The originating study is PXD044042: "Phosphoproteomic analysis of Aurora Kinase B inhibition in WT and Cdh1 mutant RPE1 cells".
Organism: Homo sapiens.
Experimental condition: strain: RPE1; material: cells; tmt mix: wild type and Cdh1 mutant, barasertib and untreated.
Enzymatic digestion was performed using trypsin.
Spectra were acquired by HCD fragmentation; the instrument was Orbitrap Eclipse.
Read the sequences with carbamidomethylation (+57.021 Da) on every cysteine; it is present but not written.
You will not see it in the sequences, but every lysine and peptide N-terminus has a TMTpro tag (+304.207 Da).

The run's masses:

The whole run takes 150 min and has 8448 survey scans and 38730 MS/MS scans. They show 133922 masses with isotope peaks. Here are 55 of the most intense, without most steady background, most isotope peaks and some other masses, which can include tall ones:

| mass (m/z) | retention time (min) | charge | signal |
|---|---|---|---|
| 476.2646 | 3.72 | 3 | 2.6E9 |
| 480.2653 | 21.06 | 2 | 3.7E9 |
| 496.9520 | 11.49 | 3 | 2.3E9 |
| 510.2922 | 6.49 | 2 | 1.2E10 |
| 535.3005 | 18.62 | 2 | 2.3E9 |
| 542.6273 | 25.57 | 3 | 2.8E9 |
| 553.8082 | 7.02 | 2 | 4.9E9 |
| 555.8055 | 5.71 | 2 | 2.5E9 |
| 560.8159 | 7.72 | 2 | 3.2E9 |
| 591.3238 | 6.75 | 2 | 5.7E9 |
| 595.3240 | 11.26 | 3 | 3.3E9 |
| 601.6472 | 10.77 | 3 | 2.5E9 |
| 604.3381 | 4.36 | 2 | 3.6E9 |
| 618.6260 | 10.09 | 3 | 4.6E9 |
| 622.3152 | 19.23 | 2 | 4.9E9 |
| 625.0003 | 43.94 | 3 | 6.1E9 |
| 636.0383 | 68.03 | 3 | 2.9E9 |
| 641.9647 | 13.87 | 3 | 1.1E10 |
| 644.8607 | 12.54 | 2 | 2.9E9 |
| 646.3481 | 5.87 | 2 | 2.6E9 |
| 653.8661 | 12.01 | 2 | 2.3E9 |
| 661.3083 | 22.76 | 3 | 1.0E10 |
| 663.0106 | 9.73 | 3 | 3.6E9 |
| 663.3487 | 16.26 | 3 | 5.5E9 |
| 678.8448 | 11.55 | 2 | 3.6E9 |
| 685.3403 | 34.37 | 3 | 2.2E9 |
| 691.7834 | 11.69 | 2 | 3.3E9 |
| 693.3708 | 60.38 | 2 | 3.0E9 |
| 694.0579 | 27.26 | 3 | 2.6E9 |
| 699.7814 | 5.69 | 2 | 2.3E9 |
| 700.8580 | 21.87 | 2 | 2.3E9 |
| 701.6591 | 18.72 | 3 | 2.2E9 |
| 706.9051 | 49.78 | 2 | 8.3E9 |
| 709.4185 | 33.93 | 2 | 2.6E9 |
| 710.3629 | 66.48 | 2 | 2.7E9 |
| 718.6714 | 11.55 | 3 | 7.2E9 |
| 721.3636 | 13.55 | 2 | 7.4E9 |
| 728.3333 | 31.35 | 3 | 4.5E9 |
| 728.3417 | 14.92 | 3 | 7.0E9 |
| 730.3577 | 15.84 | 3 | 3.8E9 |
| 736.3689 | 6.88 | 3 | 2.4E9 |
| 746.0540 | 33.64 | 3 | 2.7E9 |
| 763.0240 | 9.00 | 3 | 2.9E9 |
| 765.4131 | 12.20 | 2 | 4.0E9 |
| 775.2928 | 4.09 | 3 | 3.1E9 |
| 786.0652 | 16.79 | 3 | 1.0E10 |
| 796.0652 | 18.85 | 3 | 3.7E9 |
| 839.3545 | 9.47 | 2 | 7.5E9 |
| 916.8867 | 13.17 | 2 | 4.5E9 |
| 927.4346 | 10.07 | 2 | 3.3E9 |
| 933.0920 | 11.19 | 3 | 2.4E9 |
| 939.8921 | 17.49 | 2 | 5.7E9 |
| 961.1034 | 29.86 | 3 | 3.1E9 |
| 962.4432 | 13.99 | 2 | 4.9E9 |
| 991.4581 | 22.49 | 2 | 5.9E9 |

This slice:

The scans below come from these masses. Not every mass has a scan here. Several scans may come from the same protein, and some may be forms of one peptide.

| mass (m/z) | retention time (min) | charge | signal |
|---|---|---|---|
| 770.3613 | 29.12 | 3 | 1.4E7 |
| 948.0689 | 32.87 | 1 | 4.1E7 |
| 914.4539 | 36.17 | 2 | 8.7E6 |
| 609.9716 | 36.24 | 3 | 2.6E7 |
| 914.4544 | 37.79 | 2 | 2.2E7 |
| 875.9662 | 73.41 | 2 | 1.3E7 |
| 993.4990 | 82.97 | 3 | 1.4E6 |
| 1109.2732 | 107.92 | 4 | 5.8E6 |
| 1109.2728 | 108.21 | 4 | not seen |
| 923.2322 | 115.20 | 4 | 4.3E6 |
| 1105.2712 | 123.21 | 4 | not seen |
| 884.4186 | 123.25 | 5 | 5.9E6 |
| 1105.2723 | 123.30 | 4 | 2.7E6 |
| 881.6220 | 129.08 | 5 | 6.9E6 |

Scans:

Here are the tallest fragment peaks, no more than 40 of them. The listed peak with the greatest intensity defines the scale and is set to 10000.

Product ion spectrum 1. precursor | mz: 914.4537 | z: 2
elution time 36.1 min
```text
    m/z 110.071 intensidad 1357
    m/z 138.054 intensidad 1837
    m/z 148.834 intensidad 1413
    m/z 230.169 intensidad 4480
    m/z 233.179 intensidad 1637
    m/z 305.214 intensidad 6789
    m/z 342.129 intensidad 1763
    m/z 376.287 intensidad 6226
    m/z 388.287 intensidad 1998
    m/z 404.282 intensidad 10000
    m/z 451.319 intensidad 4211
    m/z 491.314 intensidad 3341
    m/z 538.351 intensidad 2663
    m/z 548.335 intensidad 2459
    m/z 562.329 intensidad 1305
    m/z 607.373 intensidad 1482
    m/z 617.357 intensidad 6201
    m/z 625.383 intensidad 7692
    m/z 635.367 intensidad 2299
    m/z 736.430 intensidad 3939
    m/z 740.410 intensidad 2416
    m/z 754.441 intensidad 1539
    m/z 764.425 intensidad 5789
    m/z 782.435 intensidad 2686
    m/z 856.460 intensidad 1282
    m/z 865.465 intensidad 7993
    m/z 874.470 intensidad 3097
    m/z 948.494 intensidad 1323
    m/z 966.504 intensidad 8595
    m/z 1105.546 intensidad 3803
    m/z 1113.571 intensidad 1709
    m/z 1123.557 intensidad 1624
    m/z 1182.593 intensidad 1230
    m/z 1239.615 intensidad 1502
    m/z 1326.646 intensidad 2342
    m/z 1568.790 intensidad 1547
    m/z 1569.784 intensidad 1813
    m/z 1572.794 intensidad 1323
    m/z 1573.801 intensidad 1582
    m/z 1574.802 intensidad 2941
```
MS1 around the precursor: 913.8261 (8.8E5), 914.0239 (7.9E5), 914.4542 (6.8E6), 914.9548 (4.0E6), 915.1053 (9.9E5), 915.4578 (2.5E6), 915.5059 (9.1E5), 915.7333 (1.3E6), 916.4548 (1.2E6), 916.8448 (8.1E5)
Matches: {"VSGS[+79.9663]FPEDSSK": 0.99}
Identified fragments:
305.214 whole tag
342.129 int(PED)
376.287 a1
404.282 b1
451.319 y1
491.314 b2
538.351 y2
548.335 b3
607.373 y3-18
617.357 b4-98
625.383 y3
740.410 y4
764.425 b5-98
865.465 prec-98^2
948.494 y6-18
966.504 y6
1105.546 b8-98
1113.571 y7
1182.593 y8-98
1239.615 y9-98
1326.646 y10-98

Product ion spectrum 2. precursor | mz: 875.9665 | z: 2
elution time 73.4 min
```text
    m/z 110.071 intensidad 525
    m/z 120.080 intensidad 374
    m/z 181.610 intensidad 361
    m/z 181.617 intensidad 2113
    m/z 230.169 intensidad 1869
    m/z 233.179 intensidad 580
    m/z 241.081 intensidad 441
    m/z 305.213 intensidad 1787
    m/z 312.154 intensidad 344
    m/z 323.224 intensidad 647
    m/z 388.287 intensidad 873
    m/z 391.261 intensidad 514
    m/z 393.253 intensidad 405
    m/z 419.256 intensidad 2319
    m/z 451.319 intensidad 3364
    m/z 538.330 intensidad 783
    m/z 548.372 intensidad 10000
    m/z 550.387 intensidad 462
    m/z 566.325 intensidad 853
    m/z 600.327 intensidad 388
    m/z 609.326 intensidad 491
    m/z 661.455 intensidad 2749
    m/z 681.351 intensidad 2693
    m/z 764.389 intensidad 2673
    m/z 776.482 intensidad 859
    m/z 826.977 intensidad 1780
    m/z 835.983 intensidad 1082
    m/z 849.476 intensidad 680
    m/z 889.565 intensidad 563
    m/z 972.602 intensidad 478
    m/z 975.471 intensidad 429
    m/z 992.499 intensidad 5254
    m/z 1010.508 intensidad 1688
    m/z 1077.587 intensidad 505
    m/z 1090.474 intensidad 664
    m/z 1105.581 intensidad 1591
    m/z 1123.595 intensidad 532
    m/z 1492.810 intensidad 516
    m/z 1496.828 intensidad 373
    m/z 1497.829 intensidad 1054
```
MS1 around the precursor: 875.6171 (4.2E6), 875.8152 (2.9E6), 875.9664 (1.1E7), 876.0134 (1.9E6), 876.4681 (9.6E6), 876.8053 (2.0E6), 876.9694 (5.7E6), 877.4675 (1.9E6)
Matches: {"NFDT[+79.9663]LDLPK": 0.99}
Identified fragments:
120.080 imm F
305.213 whole tag
391.261 a1
419.256 b1
451.319 y1
538.330 a2
548.372 y2
566.325 b2
661.455 y3
681.351 b3
764.389 b4-98
776.482 y4
826.977 prec-98^2
889.565 y5
972.602 y6-98
992.499 b6-98
1090.474 b6
1105.581 b7-98

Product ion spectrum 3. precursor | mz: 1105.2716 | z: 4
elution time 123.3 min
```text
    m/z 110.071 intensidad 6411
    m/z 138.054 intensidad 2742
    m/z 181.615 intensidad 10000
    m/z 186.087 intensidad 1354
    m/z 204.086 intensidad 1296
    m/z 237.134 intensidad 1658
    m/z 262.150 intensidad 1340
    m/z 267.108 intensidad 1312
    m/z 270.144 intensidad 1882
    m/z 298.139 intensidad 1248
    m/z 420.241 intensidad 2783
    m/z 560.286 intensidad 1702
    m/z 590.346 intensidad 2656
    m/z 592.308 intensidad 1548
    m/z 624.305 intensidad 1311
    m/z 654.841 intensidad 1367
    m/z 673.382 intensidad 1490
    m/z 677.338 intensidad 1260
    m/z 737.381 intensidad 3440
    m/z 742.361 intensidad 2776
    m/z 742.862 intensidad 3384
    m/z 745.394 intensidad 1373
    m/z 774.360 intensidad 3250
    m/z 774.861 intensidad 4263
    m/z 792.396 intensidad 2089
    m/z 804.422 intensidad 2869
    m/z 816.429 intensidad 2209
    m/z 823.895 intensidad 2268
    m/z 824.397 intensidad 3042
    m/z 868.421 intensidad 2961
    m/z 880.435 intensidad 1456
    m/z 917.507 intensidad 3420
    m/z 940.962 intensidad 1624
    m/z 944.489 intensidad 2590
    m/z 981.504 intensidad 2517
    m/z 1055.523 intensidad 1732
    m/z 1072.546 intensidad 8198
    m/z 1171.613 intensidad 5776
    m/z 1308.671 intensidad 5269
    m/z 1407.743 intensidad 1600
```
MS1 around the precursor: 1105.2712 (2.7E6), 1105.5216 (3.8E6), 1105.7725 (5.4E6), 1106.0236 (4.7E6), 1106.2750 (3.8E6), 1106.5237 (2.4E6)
Matches: {"DLGM[+15.9949]MIHEQGDVIDS[+79.9663]IEANVENAEVHVQQANQQLSR": 0.95}
Identified fragments:
110.071 imm H
186.087 int(QG)
237.134 int(VH)
262.150 y2
267.108 int(HE)
420.241 b1
590.346 b3
624.305 b8^2
654.841 y11^2
673.382 b4-64
737.381 b4
745.394 y6
774.360 b11^2
774.861 b11^2 13C
804.422 y14^2
816.429 y7
823.895 b12^2
824.397 b12^2 13C
868.421 b5
880.435 b13^2
917.507 b6-64
944.489 y8
981.504 b6
1055.523 y9-17
1072.546 y9
1171.613 y10
1308.671 y11
1407.743 y12

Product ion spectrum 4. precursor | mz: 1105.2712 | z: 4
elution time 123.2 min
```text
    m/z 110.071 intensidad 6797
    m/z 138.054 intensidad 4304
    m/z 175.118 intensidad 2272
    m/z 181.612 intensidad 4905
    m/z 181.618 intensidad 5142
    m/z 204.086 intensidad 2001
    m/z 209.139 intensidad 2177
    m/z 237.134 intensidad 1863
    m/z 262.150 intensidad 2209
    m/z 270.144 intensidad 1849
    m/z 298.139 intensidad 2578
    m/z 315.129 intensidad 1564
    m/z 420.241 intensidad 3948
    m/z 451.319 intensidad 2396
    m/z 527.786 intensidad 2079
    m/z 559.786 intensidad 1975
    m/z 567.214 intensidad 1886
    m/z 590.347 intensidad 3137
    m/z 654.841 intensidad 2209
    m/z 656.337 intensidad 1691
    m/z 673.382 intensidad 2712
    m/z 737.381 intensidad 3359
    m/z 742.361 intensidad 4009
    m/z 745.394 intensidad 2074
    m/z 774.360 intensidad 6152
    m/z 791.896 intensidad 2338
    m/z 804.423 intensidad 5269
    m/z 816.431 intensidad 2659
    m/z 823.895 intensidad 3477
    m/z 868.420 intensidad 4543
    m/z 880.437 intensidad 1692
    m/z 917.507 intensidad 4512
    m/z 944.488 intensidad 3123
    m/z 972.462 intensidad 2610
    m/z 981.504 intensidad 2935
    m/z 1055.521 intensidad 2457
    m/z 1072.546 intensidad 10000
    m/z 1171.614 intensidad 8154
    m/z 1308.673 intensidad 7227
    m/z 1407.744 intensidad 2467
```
The same precursor as scan 3 and at about the same time. The peaks in common include that scan's y6, y7, y8, y9, y10, y11, y11^2 and y12.
Matches: {"DLGM[+15.9949]MIHEQGDVIDS[+79.9663]IEANVENAEVHVQQANQQLSR": 0.98}
Identified fragments:
110.071 imm H
175.118 y1
209.139 int(VH-28)
237.134 int(VH)
262.150 y2
315.129 int(EQG)
420.241 b1
559.786 b7^2
590.347 b3
654.841 y11^2
673.382 b4-64
737.381 b4
745.394 y6
774.360 b11^2
804.423 b5-64
816.431 y7
823.895 b12^2
868.420 b5
880.437 b13^2
917.507 b6-64
944.488 y8
972.462 b15-98^2
981.504 b6
1055.521 y9-17
1072.546 y9
1171.614 y10
1308.673 y11
1407.744 y12

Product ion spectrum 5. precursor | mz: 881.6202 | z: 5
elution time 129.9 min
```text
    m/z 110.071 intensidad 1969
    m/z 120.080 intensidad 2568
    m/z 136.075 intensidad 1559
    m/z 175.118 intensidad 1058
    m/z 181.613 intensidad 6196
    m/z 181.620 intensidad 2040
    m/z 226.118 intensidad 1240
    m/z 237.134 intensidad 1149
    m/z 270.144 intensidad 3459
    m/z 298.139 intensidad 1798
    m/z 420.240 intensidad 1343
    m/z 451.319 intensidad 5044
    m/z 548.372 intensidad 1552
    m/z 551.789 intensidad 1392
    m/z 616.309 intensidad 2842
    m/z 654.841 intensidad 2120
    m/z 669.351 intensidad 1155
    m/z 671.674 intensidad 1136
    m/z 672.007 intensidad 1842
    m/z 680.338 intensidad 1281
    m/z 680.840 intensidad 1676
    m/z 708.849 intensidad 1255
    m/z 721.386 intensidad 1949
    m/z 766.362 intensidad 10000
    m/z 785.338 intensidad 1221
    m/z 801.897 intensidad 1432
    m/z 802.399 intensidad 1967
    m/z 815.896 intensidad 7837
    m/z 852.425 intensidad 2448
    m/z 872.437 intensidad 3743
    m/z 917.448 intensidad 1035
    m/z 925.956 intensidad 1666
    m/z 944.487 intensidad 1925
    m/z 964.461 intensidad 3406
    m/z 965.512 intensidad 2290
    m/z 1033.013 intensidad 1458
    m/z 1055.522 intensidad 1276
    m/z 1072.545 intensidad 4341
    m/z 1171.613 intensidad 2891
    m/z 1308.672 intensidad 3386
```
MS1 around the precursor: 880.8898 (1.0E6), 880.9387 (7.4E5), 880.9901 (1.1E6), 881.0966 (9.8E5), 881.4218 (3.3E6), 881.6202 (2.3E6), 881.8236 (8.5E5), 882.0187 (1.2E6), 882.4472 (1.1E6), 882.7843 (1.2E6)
Matches: {"DLGMMIHEQGDVIDS[+79.9663]IEANVENAEVHVQQANQQLSR at M+2": 0.80, "DLGMMIHEQGDVIDS[+79.9663]IEAN[+0.9840]VENAEVHVQQANQQLSR at M+1": 0.15}
Identified fragments (best match):
110.071 imm H
175.118 y1
237.134 int(VH)
420.240 b1
551.789 b7^2
616.309 b8^2
654.841 y11^2
680.338 b9^2
680.840 b9^2 13C
708.849 b10^2
721.386 b4
766.362 b11^2
815.896 b12^2
852.425 b5
872.437 b13^2
917.448 y16-17^2
925.956 y16^2
944.487 y8
964.461 b15-98^2
965.512 b6
1055.522 y9-17
1072.545 y9
1171.613 y10
1308.672 y11

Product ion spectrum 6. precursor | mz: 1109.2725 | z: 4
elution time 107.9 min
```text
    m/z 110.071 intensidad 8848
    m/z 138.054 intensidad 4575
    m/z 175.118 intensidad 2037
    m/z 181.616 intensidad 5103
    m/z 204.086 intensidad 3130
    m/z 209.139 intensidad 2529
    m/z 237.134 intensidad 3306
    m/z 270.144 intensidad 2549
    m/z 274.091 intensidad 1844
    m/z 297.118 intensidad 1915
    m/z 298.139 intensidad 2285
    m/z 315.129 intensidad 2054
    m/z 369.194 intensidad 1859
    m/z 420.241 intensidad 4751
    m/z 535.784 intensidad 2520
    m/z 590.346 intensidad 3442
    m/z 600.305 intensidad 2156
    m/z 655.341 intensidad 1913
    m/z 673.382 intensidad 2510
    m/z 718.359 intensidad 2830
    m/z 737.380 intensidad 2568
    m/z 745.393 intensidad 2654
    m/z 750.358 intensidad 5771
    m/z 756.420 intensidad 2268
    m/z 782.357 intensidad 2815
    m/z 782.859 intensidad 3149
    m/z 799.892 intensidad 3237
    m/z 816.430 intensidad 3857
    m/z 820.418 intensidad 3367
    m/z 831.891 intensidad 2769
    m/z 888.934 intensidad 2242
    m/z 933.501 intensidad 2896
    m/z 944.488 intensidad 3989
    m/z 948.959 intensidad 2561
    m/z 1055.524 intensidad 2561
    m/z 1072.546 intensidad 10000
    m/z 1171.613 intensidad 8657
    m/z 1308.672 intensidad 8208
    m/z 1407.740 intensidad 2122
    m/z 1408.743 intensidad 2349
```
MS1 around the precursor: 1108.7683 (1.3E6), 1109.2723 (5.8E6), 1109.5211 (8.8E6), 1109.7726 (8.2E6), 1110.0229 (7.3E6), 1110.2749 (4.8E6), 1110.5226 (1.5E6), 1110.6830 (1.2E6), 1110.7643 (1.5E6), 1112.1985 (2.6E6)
Compared with scan 3, this peptide measures about 16.00 Da heavier. The peaks in common include scan 3's b4, y6, y7, y8, y9, y10, y11 and y12. Shifted by that mass, divided by the ion's charge: that scan's b11^2 to 782.357, b12^2 to 831.891.
Matches: {"DLGM[+15.9949]M[+15.9949]IHEQGDVIDS[+79.9663]IEANVENAEVHVQQANQQLSR": 0.90}
Identified fragments:
110.071 imm H
175.118 y1
209.139 int(VH-28)
237.134 int(VH)
297.118 int(EQG-18)
315.129 int(EQG)
420.241 b1
590.346 b3
673.382 b4-64
737.380 b4
745.393 y6
782.357 b11^2
782.859 b11^2 13C
816.430 y7
820.418 b5-64
831.891 b12^2
933.501 b6-64
944.488 y8
1055.524 y9-17
1072.546 y9
1171.613 y10
1308.672 y11
1407.740 y12
1408.743 y12 13C

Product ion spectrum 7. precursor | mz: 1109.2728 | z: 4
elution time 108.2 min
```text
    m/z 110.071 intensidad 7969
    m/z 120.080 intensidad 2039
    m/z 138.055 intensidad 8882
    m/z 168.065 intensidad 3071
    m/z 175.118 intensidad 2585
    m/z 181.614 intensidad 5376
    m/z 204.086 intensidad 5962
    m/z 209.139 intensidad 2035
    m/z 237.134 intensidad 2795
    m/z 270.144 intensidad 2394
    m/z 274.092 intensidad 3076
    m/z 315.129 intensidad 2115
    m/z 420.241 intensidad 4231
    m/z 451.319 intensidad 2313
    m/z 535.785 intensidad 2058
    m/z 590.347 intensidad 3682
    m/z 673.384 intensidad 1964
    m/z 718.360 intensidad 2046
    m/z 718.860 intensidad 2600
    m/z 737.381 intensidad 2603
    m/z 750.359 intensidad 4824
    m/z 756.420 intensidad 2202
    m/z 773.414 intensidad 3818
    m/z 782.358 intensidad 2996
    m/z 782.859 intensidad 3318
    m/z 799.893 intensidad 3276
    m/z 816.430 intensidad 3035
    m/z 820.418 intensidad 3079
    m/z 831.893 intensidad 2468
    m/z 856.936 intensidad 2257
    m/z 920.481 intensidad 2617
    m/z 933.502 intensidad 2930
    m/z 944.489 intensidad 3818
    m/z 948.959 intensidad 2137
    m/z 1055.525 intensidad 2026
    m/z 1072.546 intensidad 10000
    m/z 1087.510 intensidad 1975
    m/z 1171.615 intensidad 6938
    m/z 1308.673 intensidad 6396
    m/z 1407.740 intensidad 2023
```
Same precursor as scan 6 and at about the same time. Recurring here: that scan's b12^2, y1, y7, y8, y9, y10, y11 and y12.
Matches: {"DLGM[+15.9949]M[+15.9949]IHEQGDVIDS[+79.9663]IEANVENAEVHVQQANQQLSR": 0.90}
Identified fragments:
110.071 imm H
175.118 y1
209.139 int(VH-28)
237.134 int(VH)
315.129 int(EQG)
420.241 b1
590.347 b3
673.384 b4-64
737.381 b4
782.358 b11^2
782.859 b11^2 13C
816.430 y7
820.418 b5-64
831.893 b12^2
933.502 b6-64
944.489 y8
1055.525 y9-17
1072.546 y9
1171.615 y10
1308.673 y11
1407.740 y12

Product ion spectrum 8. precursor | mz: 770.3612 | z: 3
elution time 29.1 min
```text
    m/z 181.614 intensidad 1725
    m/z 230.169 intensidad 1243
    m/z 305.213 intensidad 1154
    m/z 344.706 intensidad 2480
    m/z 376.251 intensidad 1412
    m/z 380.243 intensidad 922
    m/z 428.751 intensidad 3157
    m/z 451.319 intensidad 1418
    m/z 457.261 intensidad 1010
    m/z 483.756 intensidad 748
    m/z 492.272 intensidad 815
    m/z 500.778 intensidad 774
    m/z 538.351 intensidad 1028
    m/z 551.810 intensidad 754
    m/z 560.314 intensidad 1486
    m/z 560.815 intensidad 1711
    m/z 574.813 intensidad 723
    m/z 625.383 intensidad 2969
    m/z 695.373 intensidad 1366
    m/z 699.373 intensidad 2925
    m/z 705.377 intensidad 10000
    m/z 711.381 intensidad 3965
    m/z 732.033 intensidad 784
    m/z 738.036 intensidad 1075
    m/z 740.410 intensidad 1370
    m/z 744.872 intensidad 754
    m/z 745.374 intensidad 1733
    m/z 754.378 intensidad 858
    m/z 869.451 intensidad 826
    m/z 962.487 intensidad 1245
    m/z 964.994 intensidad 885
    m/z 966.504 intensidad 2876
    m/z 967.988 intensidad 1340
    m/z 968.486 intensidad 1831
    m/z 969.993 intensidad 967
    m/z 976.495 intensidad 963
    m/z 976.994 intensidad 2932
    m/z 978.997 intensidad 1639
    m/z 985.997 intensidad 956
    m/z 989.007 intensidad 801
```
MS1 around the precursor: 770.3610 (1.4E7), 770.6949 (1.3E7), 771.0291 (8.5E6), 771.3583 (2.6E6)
Matches: {"ASS[+79.9663]RVS[+79.9663]GSFPEDSSK": 0.30, "ASS[+79.9663]RVSGS[+79.9663]FPEDSSK": 0.25, "AS[+79.9663]SRVS[+79.9663]GSFPEDSSK": 0.20, "AS[+79.9663]SRVSGS[+79.9663]FPEDSSK": 0.20}
Identified fragments (best match):
305.213 whole tag
344.706 b4-98^2
376.251 b1
451.319 y1
483.756 y6^2
538.351 y2
625.383 y3
740.410 y4
869.451 y5
966.504 y6

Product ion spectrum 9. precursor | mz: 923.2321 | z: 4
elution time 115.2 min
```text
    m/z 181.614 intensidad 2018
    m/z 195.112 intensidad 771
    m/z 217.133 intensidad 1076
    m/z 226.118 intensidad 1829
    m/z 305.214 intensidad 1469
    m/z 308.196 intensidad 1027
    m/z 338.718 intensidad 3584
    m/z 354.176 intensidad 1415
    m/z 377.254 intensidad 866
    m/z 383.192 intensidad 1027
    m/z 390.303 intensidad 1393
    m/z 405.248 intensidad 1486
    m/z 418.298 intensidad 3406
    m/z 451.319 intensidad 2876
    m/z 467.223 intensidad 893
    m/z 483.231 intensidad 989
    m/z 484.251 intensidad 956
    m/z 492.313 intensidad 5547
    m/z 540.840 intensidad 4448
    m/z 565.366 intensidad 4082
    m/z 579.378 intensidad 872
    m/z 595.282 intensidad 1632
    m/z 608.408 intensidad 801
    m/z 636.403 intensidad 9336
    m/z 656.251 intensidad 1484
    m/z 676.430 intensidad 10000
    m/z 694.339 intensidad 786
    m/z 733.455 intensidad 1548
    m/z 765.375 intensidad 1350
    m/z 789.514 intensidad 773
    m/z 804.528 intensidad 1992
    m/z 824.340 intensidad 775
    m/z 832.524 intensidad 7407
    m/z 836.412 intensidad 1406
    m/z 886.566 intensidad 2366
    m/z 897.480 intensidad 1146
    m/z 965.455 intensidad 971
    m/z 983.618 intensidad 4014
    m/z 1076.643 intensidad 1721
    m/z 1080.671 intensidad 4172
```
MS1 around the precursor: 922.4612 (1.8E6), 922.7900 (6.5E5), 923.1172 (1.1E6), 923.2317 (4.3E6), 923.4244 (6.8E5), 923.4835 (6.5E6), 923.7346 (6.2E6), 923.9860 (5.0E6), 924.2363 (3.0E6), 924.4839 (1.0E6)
Matches: {"LFAPVPFPSGSTEDVS[+79.9663]PSGPQQPPPLPQK": 0.45, "LFAPVPFPS[+79.9663]GSTEDVSPSGPQQPPPLPQK": 0.15, "LFAPVPFPSGS[+79.9663]TEDVSPSGPQQPPPLPQK": 0.10, "LFAPVPFPSGSTEDVSPS[+79.9663]GPQQPPPLPQK": 0.10}
Identified fragments (best match):
195.112 int(PP)
226.118 int(PQ)
305.214 whole tag
308.196 int(PPL)
338.718 y3^2
354.176 int(PQQ)
390.303 a1
405.248 int(PPPL)
418.298 b1
451.319 y1
467.223 int(PSGPQ)
492.313 y6^2
540.840 y7^2
565.366 b2
579.378 y2
595.282 int(PSGPQQ)
608.408 a3
636.403 b3
676.430 y3
733.455 b4
789.514 y4
804.528 a5
832.524 b5
886.566 y5
983.618 y6
1076.643 b7
1080.671 y7

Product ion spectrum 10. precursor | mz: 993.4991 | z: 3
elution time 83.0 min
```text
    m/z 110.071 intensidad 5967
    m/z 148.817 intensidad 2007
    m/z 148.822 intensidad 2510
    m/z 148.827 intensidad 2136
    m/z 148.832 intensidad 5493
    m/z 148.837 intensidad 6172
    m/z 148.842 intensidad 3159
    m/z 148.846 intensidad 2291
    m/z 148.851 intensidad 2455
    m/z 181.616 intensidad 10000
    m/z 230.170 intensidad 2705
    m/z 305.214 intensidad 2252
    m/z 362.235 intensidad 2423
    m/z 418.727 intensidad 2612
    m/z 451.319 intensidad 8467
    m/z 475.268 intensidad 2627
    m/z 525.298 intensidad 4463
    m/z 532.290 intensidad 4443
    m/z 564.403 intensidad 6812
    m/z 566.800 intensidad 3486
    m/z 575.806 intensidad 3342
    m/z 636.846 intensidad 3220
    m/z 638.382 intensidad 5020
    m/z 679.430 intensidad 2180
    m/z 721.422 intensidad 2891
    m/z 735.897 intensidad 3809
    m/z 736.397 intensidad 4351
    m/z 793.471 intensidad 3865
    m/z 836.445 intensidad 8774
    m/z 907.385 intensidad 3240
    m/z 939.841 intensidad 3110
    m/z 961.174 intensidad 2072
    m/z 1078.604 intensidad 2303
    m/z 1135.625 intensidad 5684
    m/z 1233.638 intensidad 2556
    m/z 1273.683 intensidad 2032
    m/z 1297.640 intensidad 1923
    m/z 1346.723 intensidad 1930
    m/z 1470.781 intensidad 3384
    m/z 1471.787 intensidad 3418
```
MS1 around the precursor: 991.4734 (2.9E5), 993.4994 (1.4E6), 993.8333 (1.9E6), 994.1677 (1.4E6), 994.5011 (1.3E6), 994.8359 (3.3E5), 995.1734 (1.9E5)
Matches: {"GYLT[+79.9663]DLNSM[+15.9949]IPTHGGDINDIK": 0.98}
Identified fragments:
110.071 imm H
305.214 whole tag
362.235 b1
451.319 y1
525.298 b2
564.403 y2
636.846 y9^2
638.382 b3
679.430 y3
721.422 b4-98
735.897 y11^2
736.397 y11^2 13C
793.471 y4
836.445 b5-98
1078.604 y7
1135.625 y8
1297.640 b9-98
1470.781 y11
1471.787 y11 13C

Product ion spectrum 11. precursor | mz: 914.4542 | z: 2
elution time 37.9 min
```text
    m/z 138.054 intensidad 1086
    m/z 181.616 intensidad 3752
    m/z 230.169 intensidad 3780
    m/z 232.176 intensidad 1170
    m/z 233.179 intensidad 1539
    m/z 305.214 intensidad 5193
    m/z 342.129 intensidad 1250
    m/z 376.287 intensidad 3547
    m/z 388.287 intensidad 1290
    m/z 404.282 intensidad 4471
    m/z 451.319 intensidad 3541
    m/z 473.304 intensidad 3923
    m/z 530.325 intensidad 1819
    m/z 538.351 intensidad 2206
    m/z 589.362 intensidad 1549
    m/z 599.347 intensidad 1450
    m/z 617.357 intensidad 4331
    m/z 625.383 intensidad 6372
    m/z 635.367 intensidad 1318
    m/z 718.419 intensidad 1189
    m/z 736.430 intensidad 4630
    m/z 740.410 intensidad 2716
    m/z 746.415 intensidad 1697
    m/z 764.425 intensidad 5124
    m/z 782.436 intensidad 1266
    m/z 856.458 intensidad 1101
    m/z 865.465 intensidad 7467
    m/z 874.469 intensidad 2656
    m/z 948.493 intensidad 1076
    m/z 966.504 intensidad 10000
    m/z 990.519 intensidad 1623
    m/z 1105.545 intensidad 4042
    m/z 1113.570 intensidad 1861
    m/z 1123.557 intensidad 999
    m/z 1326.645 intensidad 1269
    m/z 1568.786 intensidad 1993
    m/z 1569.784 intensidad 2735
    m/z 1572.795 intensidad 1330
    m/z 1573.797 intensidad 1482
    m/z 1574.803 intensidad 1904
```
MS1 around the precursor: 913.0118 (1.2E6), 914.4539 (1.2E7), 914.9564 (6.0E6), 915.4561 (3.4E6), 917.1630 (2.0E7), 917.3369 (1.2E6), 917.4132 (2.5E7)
The same precursor as scan 1, but 2 min later. A modification may sit on another residue here, which would move the fragments between the two sites. The peaks in common include scan 1's b1, y1, y2, y3, y4, y6 and y7.
Matches: {"VS[+79.9663]GSFPEDSSK": 0.85, "VSGS[+79.9663]FPEDSSK": 0.10}
Identified fragments (best match):
305.214 whole tag
342.129 int(PED)
376.287 a1
404.282 b1
451.319 y1
473.304 b2-98
530.325 b3-98
538.351 y2
617.357 b4-98
625.383 y3
740.410 y4
764.425 b5-98
865.465 prec-98^2
948.493 y6-18
966.504 y6
990.519 b7-98
1105.545 b8-98
1113.570 y7
1326.645 y10-98

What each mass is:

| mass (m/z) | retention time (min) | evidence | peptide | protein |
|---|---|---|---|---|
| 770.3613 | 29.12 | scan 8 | ASS[+79.9663]RVS[+79.9663]GSFPEDSSK (site uncertain) | STX7 |
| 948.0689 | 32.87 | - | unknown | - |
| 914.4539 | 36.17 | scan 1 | VSGS[+79.9663]FPEDSSK | STX7 |
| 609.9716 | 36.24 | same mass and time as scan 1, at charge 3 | VSGS[+79.9663]FPEDSSK | STX7 |
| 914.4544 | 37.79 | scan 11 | VS[+79.9663]GSFPEDSSK (site uncertain) | STX7 |
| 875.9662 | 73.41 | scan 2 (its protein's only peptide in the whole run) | NFDT[+79.9663]LDLPK | ARVCF (rests on one peptide) |
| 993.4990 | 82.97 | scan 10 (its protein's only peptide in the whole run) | GYLT[+79.9663]DLNSM[+15.9949]IPTHGGDINDIK | PRPF6 (rests on one peptide) |
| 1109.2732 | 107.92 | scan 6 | DLGM[+15.9949]M[+15.9949]IHEQGDVIDS[+79.9663]IEANVENAEVHVQQANQQLSR | STX7 |
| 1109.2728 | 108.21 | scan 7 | DLGM[+15.9949]M[+15.9949]IHEQGDVIDS[+79.9663]IEANVENAEVHVQQANQQLSR | STX7 |
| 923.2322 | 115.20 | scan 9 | LFAPVPFPSGSTEDVS[+79.9663]PSGPQQPPPLPQK (site uncertain) | PRAG1 |
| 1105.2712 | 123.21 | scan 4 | DLGM[+15.9949]MIHEQGDVIDS[+79.9663]IEANVENAEVHVQQANQQLSR | STX7 |
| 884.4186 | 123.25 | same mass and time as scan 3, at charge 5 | DLGM[+15.9949]MIHEQGDVIDS[+79.9663]IEANVENAEVHVQQANQQLSR | STX7 |
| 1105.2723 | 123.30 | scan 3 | DLGM[+15.9949]MIHEQGDVIDS[+79.9663]IEANVENAEVHVQQANQQLSR | STX7 |
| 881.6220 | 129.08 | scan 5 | DLGMMIHEQGDVIDS[+79.9663]IEANVENAEVHVQQANQQLSR at M+2 (uncertain) | STX7 |

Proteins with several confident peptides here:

- Scans 1, 3, 4, 5, 6, 7, 8 and 11: 3 peptides of Syntaxin-7 (STX7, O15400). These scans cover residues 124-138 and 191-226 of its 261 residues.